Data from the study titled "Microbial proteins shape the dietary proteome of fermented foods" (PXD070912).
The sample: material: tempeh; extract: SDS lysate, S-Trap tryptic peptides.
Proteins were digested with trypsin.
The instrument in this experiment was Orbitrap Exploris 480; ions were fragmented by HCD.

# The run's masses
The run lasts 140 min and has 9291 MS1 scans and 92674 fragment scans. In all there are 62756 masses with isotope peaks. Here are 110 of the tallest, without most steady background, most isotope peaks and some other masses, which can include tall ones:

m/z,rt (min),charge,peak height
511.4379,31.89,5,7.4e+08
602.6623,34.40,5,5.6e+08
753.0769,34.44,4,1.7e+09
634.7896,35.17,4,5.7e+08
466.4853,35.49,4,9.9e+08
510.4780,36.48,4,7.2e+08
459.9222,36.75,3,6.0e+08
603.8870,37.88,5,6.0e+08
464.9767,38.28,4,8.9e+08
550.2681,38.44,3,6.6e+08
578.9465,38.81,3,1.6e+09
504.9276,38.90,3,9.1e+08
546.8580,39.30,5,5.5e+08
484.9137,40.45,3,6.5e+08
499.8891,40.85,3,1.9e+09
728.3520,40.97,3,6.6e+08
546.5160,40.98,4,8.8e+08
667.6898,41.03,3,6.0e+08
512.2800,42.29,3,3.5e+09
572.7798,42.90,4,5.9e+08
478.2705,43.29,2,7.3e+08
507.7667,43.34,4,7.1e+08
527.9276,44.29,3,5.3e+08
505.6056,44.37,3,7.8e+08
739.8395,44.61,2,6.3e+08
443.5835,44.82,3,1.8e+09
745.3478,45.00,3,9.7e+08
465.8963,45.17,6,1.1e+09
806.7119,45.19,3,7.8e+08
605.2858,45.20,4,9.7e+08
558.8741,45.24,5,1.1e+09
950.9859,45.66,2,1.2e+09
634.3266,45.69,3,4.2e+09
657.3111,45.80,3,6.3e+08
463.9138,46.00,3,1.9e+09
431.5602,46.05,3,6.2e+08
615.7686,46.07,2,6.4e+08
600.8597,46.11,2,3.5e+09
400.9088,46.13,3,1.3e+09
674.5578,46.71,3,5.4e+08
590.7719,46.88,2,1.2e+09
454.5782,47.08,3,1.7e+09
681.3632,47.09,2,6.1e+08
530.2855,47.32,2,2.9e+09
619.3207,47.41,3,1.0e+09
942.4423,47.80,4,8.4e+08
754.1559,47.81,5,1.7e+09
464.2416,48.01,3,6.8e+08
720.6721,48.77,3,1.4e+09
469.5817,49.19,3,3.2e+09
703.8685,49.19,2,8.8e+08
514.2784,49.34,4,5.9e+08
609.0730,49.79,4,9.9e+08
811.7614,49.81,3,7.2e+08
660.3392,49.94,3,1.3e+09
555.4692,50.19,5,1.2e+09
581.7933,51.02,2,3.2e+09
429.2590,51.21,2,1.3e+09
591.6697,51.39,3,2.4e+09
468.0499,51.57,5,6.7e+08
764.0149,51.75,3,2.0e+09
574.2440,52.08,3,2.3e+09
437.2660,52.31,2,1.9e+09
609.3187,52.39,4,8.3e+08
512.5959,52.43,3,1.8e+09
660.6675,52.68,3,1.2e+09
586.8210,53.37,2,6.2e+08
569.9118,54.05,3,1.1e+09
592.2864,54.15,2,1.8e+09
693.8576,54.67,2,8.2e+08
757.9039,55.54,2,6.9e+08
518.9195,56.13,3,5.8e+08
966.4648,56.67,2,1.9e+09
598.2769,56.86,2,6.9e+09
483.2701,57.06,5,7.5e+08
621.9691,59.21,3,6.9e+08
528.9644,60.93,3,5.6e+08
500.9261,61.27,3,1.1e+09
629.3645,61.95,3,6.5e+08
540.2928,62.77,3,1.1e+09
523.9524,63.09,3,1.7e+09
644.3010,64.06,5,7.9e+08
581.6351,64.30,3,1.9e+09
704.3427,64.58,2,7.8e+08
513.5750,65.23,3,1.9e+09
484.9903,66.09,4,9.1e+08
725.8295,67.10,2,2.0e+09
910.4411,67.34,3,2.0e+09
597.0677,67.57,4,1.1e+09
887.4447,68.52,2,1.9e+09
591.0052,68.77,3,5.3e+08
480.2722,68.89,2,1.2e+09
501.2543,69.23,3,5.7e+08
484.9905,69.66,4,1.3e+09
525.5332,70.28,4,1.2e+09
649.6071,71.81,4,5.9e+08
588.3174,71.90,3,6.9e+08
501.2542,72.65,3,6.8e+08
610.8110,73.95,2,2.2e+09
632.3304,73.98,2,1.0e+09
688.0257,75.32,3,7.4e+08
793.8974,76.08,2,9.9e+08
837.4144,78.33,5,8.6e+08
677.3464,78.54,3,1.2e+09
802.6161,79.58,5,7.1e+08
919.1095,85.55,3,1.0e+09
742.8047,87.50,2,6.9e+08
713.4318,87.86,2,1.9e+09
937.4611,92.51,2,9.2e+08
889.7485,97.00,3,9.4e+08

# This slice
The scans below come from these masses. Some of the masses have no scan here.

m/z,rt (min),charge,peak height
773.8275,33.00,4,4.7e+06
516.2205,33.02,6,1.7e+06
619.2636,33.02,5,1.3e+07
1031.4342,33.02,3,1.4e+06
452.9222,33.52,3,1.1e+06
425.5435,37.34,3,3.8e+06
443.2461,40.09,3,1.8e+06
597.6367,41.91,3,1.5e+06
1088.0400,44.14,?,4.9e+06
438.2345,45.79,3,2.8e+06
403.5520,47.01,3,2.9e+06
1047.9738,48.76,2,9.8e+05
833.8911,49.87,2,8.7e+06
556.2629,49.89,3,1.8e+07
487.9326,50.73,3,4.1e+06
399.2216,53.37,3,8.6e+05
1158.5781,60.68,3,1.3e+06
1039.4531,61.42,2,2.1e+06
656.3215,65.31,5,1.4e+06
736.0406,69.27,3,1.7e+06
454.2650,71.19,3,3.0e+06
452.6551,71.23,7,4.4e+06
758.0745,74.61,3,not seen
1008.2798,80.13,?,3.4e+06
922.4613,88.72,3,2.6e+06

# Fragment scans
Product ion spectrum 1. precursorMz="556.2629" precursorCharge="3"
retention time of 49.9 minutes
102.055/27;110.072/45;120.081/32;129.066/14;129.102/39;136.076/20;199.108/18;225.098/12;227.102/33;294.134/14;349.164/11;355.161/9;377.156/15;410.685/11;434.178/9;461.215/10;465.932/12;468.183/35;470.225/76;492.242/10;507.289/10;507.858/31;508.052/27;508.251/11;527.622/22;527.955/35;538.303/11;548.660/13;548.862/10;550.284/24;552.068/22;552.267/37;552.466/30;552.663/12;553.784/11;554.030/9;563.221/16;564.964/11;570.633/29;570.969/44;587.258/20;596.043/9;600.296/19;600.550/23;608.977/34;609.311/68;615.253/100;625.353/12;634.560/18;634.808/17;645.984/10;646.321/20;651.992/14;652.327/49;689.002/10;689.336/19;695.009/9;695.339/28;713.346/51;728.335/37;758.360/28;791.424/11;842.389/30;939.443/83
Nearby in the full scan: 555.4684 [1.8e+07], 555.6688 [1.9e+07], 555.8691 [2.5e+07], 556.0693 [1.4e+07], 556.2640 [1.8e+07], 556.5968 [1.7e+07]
Peak annotations: 550.28 y5+, 713.35 y6+, 842.39 y7+, 939.44 y8+, 470.23 y8++, 600.30 y10++, 225.10 b2+, 468.18 b4+, 615.25 b5+, 728.34 b6+, 129.10 y1-H2O+, 695.34 y6-H2O+, 461.22 y8-H2O++, 587.26 a5+, 102.06 imm E, 110.07 imm H, 120.08 imm F, 136.08 imm Y
ID: SHDQFLPEYSSQTK
Confidence in the match: firm, 99%

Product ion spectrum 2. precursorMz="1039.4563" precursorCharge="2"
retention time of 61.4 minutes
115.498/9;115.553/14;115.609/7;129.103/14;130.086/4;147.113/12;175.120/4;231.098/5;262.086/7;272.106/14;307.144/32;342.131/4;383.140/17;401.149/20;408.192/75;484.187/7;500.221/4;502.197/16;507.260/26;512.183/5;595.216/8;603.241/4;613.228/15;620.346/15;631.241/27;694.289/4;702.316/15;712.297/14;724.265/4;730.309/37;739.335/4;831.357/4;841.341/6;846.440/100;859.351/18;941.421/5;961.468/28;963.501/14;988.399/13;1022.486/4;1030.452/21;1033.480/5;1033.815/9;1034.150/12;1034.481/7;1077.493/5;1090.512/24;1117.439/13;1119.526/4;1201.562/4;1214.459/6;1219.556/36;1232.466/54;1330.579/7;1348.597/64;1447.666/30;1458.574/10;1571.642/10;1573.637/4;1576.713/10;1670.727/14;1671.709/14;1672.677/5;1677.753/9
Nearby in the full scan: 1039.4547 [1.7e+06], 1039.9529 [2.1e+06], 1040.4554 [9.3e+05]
Peak annotations: 147.11 y1+, 307.14 y2+, 408.19 y3+, 507.26 y4+, 620.35 y5+, 846.44 y7+, 961.47 y8+, 1090.51 y9+, 1219.56 y10+, 1348.60 y11+, 1447.67 y12+, 1576.71 y13+, 1677.75 y14+, 272.11 b2+, 401.15 b3+, 502.20 b4+, 631.24 b5+, 730.31 b6+, 859.35 b7+, 988.40 b8+, 1117.44 b9+, 1232.47 b10+, 1458.57 b12+, 1571.64 b13+, 1670.73 b14+, 129.10 y1-H2O+, 130.09 y1-NH3+, 1330.58 y11-H2O+, 383.14 b3-H2O+, 484.19 b4-H2O+, 613.23 b5-H2O+, 712.30 b6-H2O+, 841.34 b7-H2O+, 1214.46 b10-H2O+, 603.24 a5+, 702.32 a6+, 831.36 a7+, 1030.45 prec-H2O++, 231.10 int(ET), 262.09 int(TC[Carbamidomethyl]), 342.13 int(EDP)
ID: C[Pyro-carbamidomethyl]KETEVEEEDPELVTC[Carbamidomethyl]K
Confidence in the match: fair, 75%

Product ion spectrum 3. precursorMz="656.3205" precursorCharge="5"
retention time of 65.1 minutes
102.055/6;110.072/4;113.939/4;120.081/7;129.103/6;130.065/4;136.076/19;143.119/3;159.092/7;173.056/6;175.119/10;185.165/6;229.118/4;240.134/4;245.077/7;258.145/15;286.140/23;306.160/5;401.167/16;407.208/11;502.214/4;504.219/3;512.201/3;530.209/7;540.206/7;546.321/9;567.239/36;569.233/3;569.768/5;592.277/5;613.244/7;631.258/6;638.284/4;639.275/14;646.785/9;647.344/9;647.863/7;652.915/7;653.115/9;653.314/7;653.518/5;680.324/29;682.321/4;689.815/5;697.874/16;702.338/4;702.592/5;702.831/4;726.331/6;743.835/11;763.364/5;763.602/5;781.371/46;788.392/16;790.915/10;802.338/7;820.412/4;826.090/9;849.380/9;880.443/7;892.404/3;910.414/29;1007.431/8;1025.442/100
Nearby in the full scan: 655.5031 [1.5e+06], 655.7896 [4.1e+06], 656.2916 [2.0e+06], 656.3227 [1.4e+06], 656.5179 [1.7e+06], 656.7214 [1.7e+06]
Peak annotations: 175.12 y1+, 546.32 y9++, 697.87 y12++, 790.92 y13++, 788.39 y20+++, 826.09 y21+++, 880.44 y22+++, 540.21 b5+, 639.28 b6+, 802.34 b7+, 743.84 b13++, 849.38 b15++, 652.92 prec-NH3^5, 102.06 imm E, 110.07 imm H, 120.08 imm F, 136.08 imm Y, 159.09 imm W, 653.12 prec-NH3^5 M+1, 653.31 prec-NH3^5 M+2, 653.52 prec-NH3^5 M+3
ID: HASDEVYLGERDNPNWTSDTRALEAFKR
Confidence in the match: good, 90%

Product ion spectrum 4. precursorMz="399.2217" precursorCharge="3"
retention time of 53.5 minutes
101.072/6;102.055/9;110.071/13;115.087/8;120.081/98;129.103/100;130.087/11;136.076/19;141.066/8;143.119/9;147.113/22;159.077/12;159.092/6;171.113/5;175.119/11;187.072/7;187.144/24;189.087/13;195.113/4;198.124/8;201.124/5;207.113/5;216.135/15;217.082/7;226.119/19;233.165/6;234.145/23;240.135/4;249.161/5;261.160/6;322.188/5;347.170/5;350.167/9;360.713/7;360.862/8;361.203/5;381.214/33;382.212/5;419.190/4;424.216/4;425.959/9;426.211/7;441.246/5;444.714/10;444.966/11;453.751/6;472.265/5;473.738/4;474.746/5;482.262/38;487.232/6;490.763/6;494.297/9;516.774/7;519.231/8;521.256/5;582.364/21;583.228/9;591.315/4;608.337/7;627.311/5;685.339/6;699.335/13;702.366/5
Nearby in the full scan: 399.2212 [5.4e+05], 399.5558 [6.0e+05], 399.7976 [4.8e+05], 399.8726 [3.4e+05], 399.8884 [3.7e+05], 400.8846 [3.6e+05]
Peak annotations: 147.11 y1+, 234.15 y2+, 381.21 y3+, 494.30 y4+, 608.34 y5+, 490.76 y8++, 216.14 b2+, 441.25 b4+, 129.10 y1-H2O+, 130.09 y1-NH3+, 591.32 y5-NH3+, 198.12 b2-H2O+, 424.22 b4-NH3+, 487.23 int(PQFN), 101.07 imm Q, 120.08 imm F
ID: SKPQFNIFSK
Confidence in the match: firm, 99%

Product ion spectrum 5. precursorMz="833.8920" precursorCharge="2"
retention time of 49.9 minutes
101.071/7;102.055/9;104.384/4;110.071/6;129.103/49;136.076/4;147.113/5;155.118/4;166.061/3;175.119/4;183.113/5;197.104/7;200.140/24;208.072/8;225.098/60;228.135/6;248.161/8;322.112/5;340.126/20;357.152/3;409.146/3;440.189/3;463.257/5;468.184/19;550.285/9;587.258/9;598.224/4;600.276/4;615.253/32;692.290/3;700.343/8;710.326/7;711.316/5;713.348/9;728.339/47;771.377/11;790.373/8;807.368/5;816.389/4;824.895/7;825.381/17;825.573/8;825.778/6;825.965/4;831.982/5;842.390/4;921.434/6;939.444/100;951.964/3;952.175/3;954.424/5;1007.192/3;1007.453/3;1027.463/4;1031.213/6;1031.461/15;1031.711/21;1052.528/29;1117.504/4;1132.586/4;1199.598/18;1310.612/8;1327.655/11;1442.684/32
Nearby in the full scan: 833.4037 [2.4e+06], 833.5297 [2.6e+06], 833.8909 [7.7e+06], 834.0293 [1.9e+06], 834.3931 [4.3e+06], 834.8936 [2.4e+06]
Same neutral mass as scan 1, in a different charge state and at about the same time. The peaks in common include that scan's b2+, b4+, b5+, b6+, y5+, y6+, y7+ and y8+.
Peak annotations: 147.11 y1+, 248.16 y2+, 550.29 y5+, 713.35 y6+, 842.39 y7+, 939.44 y8+, 1052.53 y9+, 1199.60 y10+, 1327.66 y11+, 1442.68 y12+, 790.37 y13++, 225.10 b2+, 340.13 b3+, 468.18 b4+, 615.25 b5+, 728.34 b6+, 1117.50 b9+, 129.10 y1-H2O+, 921.43 y8-H2O+, 322.11 b3-H2O+, 598.22 b5-NH3+, 711.32 b6-NH3+, 197.10 a2+, 440.19 a4+, 587.26 a5+, 700.34 a6+, 692.29 int(PEYSSQ), 101.07 imm Q, 102.06 imm E, 110.07 imm H, 136.08 imm Y
ID: SHDQFLPEYSSQTK
Confidence in the match: firm, 99%

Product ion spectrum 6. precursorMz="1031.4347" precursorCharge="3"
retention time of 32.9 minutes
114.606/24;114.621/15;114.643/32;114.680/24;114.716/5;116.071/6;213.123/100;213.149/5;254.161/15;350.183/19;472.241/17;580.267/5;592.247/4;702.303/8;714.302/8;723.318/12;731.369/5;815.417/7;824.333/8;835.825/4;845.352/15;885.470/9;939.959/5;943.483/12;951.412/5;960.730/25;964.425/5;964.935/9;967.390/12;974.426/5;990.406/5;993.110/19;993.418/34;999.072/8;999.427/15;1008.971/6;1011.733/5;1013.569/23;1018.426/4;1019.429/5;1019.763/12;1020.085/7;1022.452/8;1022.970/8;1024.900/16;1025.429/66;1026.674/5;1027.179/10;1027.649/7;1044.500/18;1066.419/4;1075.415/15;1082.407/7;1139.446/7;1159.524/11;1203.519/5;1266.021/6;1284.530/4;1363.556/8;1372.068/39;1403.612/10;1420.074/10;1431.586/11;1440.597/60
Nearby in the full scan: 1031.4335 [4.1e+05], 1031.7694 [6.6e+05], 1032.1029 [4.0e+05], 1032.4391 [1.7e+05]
Peak annotations: 116.07 y1+, 213.12 y2+, 350.18 y3+, 815.42 y7+, 943.48 y8+, 472.24 y8++, 723.32 y12++, 845.35 y14++, 967.39 y16++, 1024.90 y17++, 1082.41 y18++, 1420.07 y24++, 254.16 b2+, 1044.50 b9+, 1159.52 b10+, 580.27 b10++, 1403.61 b12+, 702.30 b12++, 824.33 b14++, 1075.42 b18++, 1139.45 b19++, 1266.02 b21++, 1372.07 b23++, 1440.60 b24++, 1066.42 b18-H2O++, 1363.56 b23-NH3++, 1431.59 b24-H2O++, 1025.43 prec-H2O+++
ID: RPSHGKHEDDEDEDEEEDQPRPDHPP
Confidence in the match: good, 90%

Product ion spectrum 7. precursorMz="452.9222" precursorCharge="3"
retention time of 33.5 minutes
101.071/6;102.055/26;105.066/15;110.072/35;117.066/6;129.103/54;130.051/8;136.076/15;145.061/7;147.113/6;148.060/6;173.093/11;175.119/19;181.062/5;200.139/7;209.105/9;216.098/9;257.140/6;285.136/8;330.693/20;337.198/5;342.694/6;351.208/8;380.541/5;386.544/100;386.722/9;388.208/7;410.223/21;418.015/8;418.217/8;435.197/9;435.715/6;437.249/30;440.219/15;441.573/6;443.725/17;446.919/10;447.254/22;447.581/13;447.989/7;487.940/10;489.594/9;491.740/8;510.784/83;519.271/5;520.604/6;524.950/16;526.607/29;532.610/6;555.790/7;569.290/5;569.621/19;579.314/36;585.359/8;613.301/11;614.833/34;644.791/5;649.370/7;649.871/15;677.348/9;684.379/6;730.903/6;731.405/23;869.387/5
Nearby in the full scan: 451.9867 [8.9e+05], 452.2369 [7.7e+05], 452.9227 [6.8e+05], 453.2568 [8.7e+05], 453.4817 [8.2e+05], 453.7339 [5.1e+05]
Peak annotations: 175.12 y1+, 351.21 y6++, 386.72 y7++, 437.25 y8++, 510.78 y9++, 579.31 y10++, 386.54 y10+++, 614.83 y11++, 410.22 y11+++, 200.14 b2+, 337.20 b3+, 684.38 y6-NH3+, 342.69 y6-NH3++, 446.92 prec-H2O+++, 110.07 imm H
ID: KAHFTAPSSVRR
Confidence in the match: firm, 99%

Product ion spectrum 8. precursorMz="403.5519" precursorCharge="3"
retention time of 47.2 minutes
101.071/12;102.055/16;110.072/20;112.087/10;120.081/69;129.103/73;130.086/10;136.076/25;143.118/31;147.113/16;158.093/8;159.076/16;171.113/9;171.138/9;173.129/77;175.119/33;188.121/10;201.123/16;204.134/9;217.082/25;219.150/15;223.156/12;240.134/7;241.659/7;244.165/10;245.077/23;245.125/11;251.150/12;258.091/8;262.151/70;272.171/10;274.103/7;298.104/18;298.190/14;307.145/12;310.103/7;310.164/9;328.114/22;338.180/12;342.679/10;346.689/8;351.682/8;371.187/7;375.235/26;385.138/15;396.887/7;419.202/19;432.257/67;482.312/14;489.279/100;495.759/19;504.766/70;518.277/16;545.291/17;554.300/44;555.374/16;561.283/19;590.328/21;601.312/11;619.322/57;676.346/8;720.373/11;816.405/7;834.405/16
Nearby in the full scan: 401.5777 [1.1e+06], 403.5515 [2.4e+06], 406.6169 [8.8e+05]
Peak annotations: 175.12 y1+, 262.15 y2+, 375.24 y3+, 188.12 y3++, 432.26 y4+, 489.28 y5+, 590.33 y6+, 504.77 y9++, 554.30 y10++, 201.12 b2+, 619.32 b5+, 310.16 b5++, 720.37 b6+, 834.41 b8+, 158.09 y1-NH3+, 245.13 y2-NH3+, 495.76 y9-H2O++, 545.29 y10-H2O++, 601.31 b5-H2O+, 351.68 b6-H2O++, 816.41 b8-H2O+, 173.13 a2+, 143.12 int(GL-CO), 159.08 int(TG), 171.11 int(GL), 217.08 int(DT), 274.10 int(DTG), 419.20 int(RFD), 112.09 imm R-NH3, 120.08 imm F
ID: TVRFDTGGLSR
Confidence in the match: firm, 99%

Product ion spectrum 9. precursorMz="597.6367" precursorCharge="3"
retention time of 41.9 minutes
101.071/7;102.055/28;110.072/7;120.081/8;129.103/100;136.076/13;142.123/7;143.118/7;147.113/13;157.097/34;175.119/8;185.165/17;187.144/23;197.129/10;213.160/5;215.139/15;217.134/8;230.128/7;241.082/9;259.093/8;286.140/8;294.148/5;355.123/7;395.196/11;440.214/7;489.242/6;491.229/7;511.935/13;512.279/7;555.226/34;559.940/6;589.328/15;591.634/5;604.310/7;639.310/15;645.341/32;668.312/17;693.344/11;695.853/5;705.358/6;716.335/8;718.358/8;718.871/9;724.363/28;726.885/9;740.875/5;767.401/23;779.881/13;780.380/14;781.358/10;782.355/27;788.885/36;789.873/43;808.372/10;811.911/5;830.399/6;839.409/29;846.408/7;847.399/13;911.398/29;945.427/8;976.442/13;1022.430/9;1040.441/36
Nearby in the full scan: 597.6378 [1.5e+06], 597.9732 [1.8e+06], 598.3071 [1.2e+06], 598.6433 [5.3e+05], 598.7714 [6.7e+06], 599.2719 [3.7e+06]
Peak annotations: 147.11 y1+, 693.34 y6+, 808.37 y7+, 945.43 y8+, 639.31 y11++, 695.85 y12++, 724.36 y13++, 788.89 y14++, 839.41 y15++, 559.94 y15+++, 215.14 b2+, 129.10 y1-H2O+, 779.88 y14-H2O++, 830.40 y15-H2O++, 197.13 b2-H2O+, 187.14 a2+, 591.63 prec-H2O+++, 101.07 imm Q, 102.06 imm E, 110.07 imm H, 120.08 imm F, 780.38 y14-H2O++ M+1
ID: LTEGLGFKHDQESTTK
Confidence in the match: firm, 99%

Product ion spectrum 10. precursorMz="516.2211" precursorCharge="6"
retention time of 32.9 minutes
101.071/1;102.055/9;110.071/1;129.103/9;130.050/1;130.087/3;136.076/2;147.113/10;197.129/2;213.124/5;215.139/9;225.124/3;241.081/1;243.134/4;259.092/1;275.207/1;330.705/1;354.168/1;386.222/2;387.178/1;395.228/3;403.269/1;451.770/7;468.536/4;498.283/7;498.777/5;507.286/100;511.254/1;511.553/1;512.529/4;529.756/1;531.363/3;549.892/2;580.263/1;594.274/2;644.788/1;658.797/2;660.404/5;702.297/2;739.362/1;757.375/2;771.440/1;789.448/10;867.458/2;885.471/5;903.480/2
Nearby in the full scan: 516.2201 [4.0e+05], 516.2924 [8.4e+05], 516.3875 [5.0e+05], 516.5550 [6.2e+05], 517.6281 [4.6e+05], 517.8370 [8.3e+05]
Same neutral mass as scan 6, at another charge and at about the same time. Shared peaks include that scan's b10++, b12++ and y2+.
Peak annotations: 213.12 y2+, 529.76 y9++, 594.27 y10++, 658.80 y11++, 580.26 b10++, 387.18 b10+++, 644.79 b11++, 702.30 b12++, 468.54 b12+++, 511.55 b13+++, 549.89 b14+++, 101.07 imm Q, 102.06 imm E, 110.07 imm H
ID: RPSHGKHEDDEDEDEEEDQPRPDHPP
Confidence in the match: good, 90%

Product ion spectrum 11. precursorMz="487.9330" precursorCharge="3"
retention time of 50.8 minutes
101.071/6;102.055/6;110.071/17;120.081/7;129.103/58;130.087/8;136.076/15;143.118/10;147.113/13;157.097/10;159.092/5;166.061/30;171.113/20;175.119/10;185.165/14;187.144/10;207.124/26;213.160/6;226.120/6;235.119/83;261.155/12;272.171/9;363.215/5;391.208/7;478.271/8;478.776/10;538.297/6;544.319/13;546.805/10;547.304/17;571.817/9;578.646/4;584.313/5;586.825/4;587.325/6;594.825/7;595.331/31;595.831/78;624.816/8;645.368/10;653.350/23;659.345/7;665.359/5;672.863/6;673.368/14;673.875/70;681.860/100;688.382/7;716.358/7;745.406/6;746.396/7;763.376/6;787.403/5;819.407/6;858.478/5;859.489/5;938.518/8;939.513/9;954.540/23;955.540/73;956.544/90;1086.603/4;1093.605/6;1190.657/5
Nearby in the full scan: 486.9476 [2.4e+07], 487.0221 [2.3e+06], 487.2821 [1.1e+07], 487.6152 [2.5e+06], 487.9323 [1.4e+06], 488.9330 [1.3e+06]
Peak annotations: 175.12 y1+, 544.32 y5+, 659.35 y6+, 571.82 y10++, 653.35 y11++, 681.86 y12++, 157.10 b2+, 129.10 a2+, 136.08 imm Y
ID: VGYVRDIDGNVVR
Confidence in the match: firm, 99%

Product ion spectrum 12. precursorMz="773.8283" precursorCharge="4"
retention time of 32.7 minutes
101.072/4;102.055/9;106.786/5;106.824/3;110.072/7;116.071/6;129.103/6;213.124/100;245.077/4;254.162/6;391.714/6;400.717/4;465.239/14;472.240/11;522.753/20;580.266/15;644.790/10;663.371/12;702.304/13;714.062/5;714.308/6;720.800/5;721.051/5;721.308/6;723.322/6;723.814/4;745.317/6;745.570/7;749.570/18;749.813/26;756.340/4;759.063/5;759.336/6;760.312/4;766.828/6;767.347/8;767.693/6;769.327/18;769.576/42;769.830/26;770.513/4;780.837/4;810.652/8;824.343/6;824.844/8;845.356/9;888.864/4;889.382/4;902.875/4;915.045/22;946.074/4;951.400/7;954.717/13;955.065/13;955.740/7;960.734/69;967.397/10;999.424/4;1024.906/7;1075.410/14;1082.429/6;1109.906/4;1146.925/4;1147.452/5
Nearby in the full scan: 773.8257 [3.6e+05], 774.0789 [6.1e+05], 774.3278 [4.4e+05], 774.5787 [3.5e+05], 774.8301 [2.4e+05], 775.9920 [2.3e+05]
Same neutral mass as scan 10, in a different charge state and at about the same time. Shared peaks include that scan's b10++, b11++, b12++ and y2+.
Peak annotations: 116.07 y1+, 213.12 y2+, 472.24 y8++, 723.32 y12++, 780.84 y13++, 845.36 y14++, 902.88 y15++, 967.40 y16++, 1024.91 y17++, 1082.43 y18++, 1146.93 y19++, 810.65 y20+++, 254.16 b2+, 663.37 b6+, 400.72 b7++, 465.24 b8++, 522.75 b9++, 580.27 b10++, 644.79 b11++, 702.30 b12++, 766.83 b13++, 824.34 b14++, 888.86 b15++, 1075.41 b18++, 915.05 b23+++, 960.73 b24+++, 714.31 y12-H2O++, 391.71 b7-H2O++, 769.33 prec-H2O++++, 769.58 prec-NH3++++, 245.08 int(ED), 101.07 imm Q, 102.06 imm E, 110.07 imm H, 769.83 prec-NH3++++ M+1, 824.84 b14++ M+1
ID: RPSHGKHEDDEDEDEEEDQPRPDHPP
Confidence in the match: firm, 98%

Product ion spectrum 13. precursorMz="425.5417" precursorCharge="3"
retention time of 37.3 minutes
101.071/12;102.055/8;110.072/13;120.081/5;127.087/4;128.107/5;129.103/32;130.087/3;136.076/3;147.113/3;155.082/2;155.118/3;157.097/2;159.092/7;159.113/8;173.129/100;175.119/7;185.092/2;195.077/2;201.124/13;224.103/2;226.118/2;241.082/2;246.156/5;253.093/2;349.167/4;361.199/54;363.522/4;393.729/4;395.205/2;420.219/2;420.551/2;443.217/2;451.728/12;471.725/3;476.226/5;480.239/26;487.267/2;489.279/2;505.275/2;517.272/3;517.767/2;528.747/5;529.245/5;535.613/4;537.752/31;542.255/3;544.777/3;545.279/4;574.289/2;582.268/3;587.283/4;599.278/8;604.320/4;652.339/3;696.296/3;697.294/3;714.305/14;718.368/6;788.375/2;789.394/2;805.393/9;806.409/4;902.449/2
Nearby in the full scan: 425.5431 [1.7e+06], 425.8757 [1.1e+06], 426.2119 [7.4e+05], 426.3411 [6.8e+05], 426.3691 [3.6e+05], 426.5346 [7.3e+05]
Peak annotations: 175.12 y1+, 361.20 y2+, 476.23 y3+, 604.32 y4+, 718.37 y5+, 805.39 y6+, 902.45 y7+, 451.73 y7++, 480.24 y8++, 537.75 y9++, 587.28 y10++, 201.12 b2+, 788.38 y6-NH3+, 443.22 y7-NH3++, 471.73 y8-NH3++, 528.75 y9-H2O++, 173.13 a2+, 127.09 int(GP-CO), 155.08 int(GP), 157.10 int(PS-CO), 185.09 int(PS), 542.26 int(PSNKD), 159.09 imm W, 529.25 y9-H2O++ M+1
ID: TVDGPSNKDWR
Confidence in the match: firm, 99%

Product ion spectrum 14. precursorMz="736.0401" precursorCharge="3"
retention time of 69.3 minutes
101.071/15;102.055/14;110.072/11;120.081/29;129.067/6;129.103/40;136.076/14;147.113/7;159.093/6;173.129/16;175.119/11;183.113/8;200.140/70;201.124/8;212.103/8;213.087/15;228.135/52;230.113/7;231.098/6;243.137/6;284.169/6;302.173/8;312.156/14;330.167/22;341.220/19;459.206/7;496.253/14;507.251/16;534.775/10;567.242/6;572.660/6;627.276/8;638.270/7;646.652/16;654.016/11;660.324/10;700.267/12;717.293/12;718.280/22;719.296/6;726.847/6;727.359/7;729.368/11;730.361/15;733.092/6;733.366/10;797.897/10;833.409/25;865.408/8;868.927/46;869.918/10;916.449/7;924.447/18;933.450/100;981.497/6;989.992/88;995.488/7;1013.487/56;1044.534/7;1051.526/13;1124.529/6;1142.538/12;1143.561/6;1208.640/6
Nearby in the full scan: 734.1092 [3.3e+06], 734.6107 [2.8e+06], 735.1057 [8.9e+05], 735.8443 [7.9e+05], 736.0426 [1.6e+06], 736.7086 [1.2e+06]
Peak annotations: 175.12 y1+, 1208.64 y9+, 733.37 y11++, 797.90 y12++, 833.41 y13++, 868.93 y14++, 933.45 y15++, 989.99 y16++, 228.14 b2+, 341.22 b3+, 924.45 y15-H2O++, 200.14 a2+, 730.36 prec-NH3+++, 243.14 int(IE), 101.07 imm Q, 102.06 imm E, 136.08 imm Y
ID: NLIEAAEQEYEKEKLNER
Confidence in the match: good, 90%

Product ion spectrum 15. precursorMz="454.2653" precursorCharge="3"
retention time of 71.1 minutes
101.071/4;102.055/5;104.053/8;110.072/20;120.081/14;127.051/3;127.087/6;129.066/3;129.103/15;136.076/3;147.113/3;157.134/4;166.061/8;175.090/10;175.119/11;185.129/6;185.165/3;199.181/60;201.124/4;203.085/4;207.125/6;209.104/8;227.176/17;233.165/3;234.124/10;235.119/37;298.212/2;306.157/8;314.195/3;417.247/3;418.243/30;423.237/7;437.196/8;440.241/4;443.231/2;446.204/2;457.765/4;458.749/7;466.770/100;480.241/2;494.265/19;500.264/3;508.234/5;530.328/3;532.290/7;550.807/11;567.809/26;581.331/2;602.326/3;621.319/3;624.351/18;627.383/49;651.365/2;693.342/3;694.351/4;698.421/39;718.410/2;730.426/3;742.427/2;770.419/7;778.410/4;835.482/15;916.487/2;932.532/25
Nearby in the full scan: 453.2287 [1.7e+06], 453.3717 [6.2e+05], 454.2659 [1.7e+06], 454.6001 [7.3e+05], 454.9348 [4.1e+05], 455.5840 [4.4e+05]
Peak annotations: 175.12 y1+, 417.25 y3+, 530.33 y4+, 627.38 y5+, 314.20 y5++, 698.42 y6+, 835.48 y7+, 418.24 y7++, 932.53 y8+, 466.77 y8++, 532.29 y9++, 567.81 y10++, 624.35 y11++, 227.18 b2+, 298.21 b3+, 457.77 y8-H2O++, 199.18 a2+, 157.13 int(LA-CO), 175.09 int(AM-CO), 185.13 int(LA), 203.09 int(AM), 207.13 int(PH-CO), 209.10 int(HA), 235.12 int(PH), 306.16 int(PHA), 437.20 int(AMPH), 102.06 imm E, 104.05 imm M, 110.07 imm H
ID: LLAMPHAPLLER
Confidence in the match: firm, 99%

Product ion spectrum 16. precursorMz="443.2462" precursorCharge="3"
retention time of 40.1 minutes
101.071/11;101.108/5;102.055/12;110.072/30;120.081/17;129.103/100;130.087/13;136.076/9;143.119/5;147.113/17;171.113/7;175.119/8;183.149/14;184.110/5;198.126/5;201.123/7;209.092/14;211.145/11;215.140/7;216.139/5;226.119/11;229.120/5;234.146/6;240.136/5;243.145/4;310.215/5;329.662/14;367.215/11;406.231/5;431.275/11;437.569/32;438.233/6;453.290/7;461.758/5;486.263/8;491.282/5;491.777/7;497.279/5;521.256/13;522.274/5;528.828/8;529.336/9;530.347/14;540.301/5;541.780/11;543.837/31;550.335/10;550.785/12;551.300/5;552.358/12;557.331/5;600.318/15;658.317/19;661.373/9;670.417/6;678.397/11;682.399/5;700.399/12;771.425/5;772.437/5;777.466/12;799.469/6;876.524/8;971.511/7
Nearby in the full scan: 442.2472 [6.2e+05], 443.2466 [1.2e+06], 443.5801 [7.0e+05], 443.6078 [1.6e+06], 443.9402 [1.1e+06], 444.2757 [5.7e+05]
Peak annotations: 147.11 y1+, 234.15 y2+, 406.23 y4+, 521.26 y5+, 658.32 y6+, 329.66 y6++, 971.51 y9+, 486.26 y9++, 550.79 y10++, 600.32 y11++, 557.33 b5+, 670.42 b6+, 461.76 b8++, 497.28 b9++, 129.10 y1-H2O+, 130.09 y1-NH3+, 541.78 y10-H2O++, 211.15 b2-NH3+, 540.30 b5-NH3+, 101.11 a1+, 529.34 a5+, 437.57 prec-NH3+++, 102.06 imm E, 110.07 imm H
ID: KVESLIHDATSK
Confidence in the match: firm, 99%

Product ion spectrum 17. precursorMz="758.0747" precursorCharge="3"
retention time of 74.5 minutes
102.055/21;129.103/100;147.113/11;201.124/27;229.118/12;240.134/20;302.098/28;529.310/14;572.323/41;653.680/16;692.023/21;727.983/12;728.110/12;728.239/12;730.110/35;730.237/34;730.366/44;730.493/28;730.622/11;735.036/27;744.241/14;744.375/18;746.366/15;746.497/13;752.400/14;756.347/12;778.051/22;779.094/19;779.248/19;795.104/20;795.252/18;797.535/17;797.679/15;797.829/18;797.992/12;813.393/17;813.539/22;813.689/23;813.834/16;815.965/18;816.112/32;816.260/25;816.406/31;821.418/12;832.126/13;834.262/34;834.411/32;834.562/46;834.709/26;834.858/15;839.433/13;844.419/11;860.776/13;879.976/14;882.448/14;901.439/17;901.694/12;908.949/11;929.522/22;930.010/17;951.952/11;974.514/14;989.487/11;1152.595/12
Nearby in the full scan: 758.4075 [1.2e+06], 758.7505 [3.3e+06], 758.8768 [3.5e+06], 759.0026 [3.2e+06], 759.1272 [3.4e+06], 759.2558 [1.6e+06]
Peak annotations: 147.11 y1+, 974.51 y9+, 879.98 y17++, 929.52 y18++, 302.10 b3+, 821.42 b16++, 129.10 y1-H2O+, 201.12 y2-NH3+, 1152.60 b12-H2O+, 752.40 prec-NH3+++, 102.06 imm E
ID: DGEIVDKVVGASKDDLQATIAK
Confidence in the match: good, 90%

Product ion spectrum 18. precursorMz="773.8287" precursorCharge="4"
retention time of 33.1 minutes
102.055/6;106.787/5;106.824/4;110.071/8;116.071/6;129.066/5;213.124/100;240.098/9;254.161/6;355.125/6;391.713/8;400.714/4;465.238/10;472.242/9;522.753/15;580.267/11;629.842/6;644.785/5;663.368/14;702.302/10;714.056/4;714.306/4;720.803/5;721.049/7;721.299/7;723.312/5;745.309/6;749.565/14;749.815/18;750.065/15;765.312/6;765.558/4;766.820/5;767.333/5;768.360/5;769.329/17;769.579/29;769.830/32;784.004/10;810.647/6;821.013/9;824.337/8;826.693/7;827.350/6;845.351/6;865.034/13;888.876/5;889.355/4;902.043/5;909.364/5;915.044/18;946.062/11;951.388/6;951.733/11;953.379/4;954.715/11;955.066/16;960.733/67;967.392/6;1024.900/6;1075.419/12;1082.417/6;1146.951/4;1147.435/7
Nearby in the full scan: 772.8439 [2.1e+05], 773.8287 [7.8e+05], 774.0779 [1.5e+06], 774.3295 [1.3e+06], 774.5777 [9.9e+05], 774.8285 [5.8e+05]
Same precursor as scan 12 and at about the same time. Shared peaks include that scan's y8++, y12++, y14++, y16++, y17++, y18++, y19++ and y20+++.
Peak annotations: 116.07 y1+, 213.12 y2+, 472.24 y8++, 723.31 y12++, 845.35 y14++, 967.39 y16++, 1024.90 y17++, 1082.42 y18++, 1146.95 y19++, 810.65 y20+++, 254.16 b2+, 663.37 b6+, 400.71 b7++, 465.24 b8++, 522.75 b9++, 580.27 b10++, 644.79 b11++, 702.30 b12++, 766.82 b13++, 824.34 b14++, 953.38 b16++, 1075.42 b18++, 915.04 b23+++, 960.73 b24+++, 714.31 y12-H2O++, 391.71 b7-H2O++, 769.33 prec-H2O++++, 769.58 prec-NH3++++, 102.06 imm E, 110.07 imm H, 769.83 prec-NH3++++ M+1
ID: RPSHGKHEDDEDEDEEEDQPRPDHPP
Confidence in the match: firm, 99%

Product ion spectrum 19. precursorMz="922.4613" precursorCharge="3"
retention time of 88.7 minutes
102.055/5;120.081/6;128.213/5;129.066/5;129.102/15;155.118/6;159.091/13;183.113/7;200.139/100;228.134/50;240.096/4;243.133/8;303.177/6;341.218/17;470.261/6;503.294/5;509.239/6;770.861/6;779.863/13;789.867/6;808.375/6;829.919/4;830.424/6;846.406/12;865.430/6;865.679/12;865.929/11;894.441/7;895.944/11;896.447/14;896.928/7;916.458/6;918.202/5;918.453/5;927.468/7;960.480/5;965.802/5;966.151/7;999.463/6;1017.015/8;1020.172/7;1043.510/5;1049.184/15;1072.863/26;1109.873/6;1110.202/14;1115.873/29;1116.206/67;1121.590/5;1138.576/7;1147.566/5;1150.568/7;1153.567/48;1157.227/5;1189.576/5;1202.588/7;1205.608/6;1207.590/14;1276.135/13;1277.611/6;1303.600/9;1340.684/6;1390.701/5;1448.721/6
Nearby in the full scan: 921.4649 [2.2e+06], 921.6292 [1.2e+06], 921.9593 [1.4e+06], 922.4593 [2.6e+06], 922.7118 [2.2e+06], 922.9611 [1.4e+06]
Peak annotations: 894.44 b9+, 1150.57 b12+, 1207.59 b13+, 129.10 y1-H2O+, 1189.58 b13-H2O+, 779.86 b17-H2O++, 808.38 b18-H2O++, 120.08 imm F
ID: HTGPGILSMANAGPGTNGSQFFIC[Carbamidomethyl]TVK selected as M+3
Confidence in the match: speculative, 35%
Could also be: HTGPGILSMANAGPGTN[Deamidated]GSQFFIC[Carbamidomethyl]TVK selected as M+2 (speculative, 10%)

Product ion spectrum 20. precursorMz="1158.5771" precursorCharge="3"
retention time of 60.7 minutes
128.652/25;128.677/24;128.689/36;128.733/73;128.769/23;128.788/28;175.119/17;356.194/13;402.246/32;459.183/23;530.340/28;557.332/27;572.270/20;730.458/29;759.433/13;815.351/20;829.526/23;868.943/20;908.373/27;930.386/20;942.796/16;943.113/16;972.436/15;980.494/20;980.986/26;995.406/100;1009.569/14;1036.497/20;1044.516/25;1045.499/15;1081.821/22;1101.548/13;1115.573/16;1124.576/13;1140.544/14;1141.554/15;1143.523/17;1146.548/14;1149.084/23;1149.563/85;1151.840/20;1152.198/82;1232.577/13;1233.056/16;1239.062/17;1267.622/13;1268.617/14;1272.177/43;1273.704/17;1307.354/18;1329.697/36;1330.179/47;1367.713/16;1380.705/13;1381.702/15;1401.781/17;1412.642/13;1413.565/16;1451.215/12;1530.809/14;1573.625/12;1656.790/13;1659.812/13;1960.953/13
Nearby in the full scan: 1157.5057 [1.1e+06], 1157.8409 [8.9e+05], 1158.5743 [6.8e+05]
Peak annotations: 557.33 y5+, 759.43 y7+, 1009.57 y9+, 1124.58 y10+, 1367.71 y13+, 1115.57 y22++, 1272.18 y25++, 1329.70 y26++, 1451.22 y28++, 459.18 b4+, 572.27 b5+, 815.35 b7+, 930.39 b8+, 1232.58 b24++
ID: SENQIQDN[Deamidated]GQKGYGGAKDTIGSVDHITTPLAEK selected as M+1
Confidence in the match: good, 85%

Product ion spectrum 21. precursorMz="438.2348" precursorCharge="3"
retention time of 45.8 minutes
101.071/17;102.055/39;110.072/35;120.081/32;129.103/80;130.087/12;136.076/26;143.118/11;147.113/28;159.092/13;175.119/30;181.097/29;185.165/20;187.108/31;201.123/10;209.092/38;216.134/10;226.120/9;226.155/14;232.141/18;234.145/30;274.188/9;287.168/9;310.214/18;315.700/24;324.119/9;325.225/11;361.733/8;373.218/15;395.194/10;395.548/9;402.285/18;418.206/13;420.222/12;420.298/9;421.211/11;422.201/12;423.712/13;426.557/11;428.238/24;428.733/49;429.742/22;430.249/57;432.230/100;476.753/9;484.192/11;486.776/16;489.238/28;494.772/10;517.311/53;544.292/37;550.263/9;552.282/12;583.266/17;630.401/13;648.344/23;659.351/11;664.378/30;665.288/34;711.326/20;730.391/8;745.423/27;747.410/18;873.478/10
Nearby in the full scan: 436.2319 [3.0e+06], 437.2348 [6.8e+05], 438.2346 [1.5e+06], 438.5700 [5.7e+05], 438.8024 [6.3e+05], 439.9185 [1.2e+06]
Peak annotations: 175.12 y1+, 274.19 y2+, 402.29 y3+, 517.31 y4+, 630.40 y5+, 315.70 y5++, 745.42 y6+, 373.22 y6++, 873.48 y7+, 486.78 y8++, 544.29 y9++, 395.55 y10+++, 226.12 b2+, 428.24 y7-H2O++, 428.73 y7-NH3++, 209.09 b2-NH3+, 324.12 b3-NH3+, 422.20 b4-H2O+, 550.26 b5-H2O+, 665.29 b6-H2O+, 101.07 a1+, 432.23 prec-H2O+++
ID: QPDVQDIDKVR
Confidence in the match: firm, 99%

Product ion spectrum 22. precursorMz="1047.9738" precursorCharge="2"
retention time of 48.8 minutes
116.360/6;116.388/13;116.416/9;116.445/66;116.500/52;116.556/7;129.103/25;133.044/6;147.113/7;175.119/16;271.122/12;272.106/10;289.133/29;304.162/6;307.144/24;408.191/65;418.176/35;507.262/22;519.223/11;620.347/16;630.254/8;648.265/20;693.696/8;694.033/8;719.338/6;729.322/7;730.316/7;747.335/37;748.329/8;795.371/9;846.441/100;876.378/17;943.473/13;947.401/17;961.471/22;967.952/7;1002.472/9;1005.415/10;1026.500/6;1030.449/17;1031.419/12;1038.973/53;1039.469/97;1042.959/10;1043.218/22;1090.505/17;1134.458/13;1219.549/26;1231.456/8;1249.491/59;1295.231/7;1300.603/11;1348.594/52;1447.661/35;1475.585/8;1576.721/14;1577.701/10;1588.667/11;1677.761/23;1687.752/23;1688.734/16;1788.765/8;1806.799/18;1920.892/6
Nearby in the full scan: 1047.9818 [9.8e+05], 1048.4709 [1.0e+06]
Peak annotations: 147.11 y1+, 307.14 y2+, 408.19 y3+, 507.26 y4+, 620.35 y5+, 846.44 y7+, 961.47 y8+, 1090.51 y9+, 1219.55 y10+, 1348.59 y11+, 1447.66 y12+, 1576.72 y13+, 1677.76 y14+, 1806.80 y15+, 967.95 y16++, 289.13 b2+, 418.18 b3+, 519.22 b4+, 648.27 b5+, 747.34 b6+, 876.38 b7+, 1005.42 b8+, 1134.46 b9+, 1249.49 b10+, 1475.59 b12+, 1588.67 b13+, 1687.75 b14+, 1788.77 b15+, 129.10 y1-H2O+, 271.12 b2-H2O+, 272.11 b2-NH3+, 630.25 b5-H2O+, 729.32 b6-H2O+, 730.32 b6-NH3+, 133.04 a1+, 719.34 a6+, 1038.97 prec-H2O++, 1039.47 prec-H2O++ M+1
ID: C[Carbamidomethyl]KETEVEEEDPELVTC[Carbamidomethyl]K
Confidence in the match: good, 90%

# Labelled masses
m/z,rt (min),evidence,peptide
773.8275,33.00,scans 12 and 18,RPSHGKHEDDEDEDEEEDQPRPDHPP
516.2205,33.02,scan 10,RPSHGKHEDDEDEDEEEDQPRPDHPP
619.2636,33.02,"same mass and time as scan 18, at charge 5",RPSHGKHEDDEDEDEEEDQPRPDHPP
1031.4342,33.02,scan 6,RPSHGKHEDDEDEDEEEDQPRPDHPP
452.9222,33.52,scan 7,KAHFTAPSSVRR
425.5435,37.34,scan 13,TVDGPSNKDWR
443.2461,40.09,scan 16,KVESLIHDATSK
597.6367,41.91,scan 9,LTEGLGFKHDQESTTK
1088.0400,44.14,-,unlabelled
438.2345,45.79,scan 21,QPDVQDIDKVR
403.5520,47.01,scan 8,TVRFDTGGLSR
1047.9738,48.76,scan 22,C[Carbamidomethyl]KETEVEEEDPELVTC[Carbamidomethyl]K
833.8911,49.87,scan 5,SHDQFLPEYSSQTK
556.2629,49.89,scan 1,SHDQFLPEYSSQTK
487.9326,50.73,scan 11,VGYVRDIDGNVVR
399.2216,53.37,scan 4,SKPQFNIFSK
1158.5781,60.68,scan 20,SENQIQDN[Deamidated]GQKGYGGAKDTIGSVDHITTPLAEK selected as M+1
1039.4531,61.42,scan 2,C[Pyro-carbamidomethyl]KETEVEEEDPELVTC[Carbamidomethyl]K (uncertain)
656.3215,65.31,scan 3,HASDEVYLGERDNPNWTSDTRALEAFKR
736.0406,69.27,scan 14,NLIEAAEQEYEKEKLNER
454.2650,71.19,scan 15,LLAMPHAPLLER
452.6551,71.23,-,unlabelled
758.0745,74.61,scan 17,DGEIVDKVVGASKDDLQATIAK
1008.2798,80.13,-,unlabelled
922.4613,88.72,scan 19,HTGPGILSMANAGPGTNGSQFFIC[Carbamidomethyl]TVK selected as M+3 (only a guess)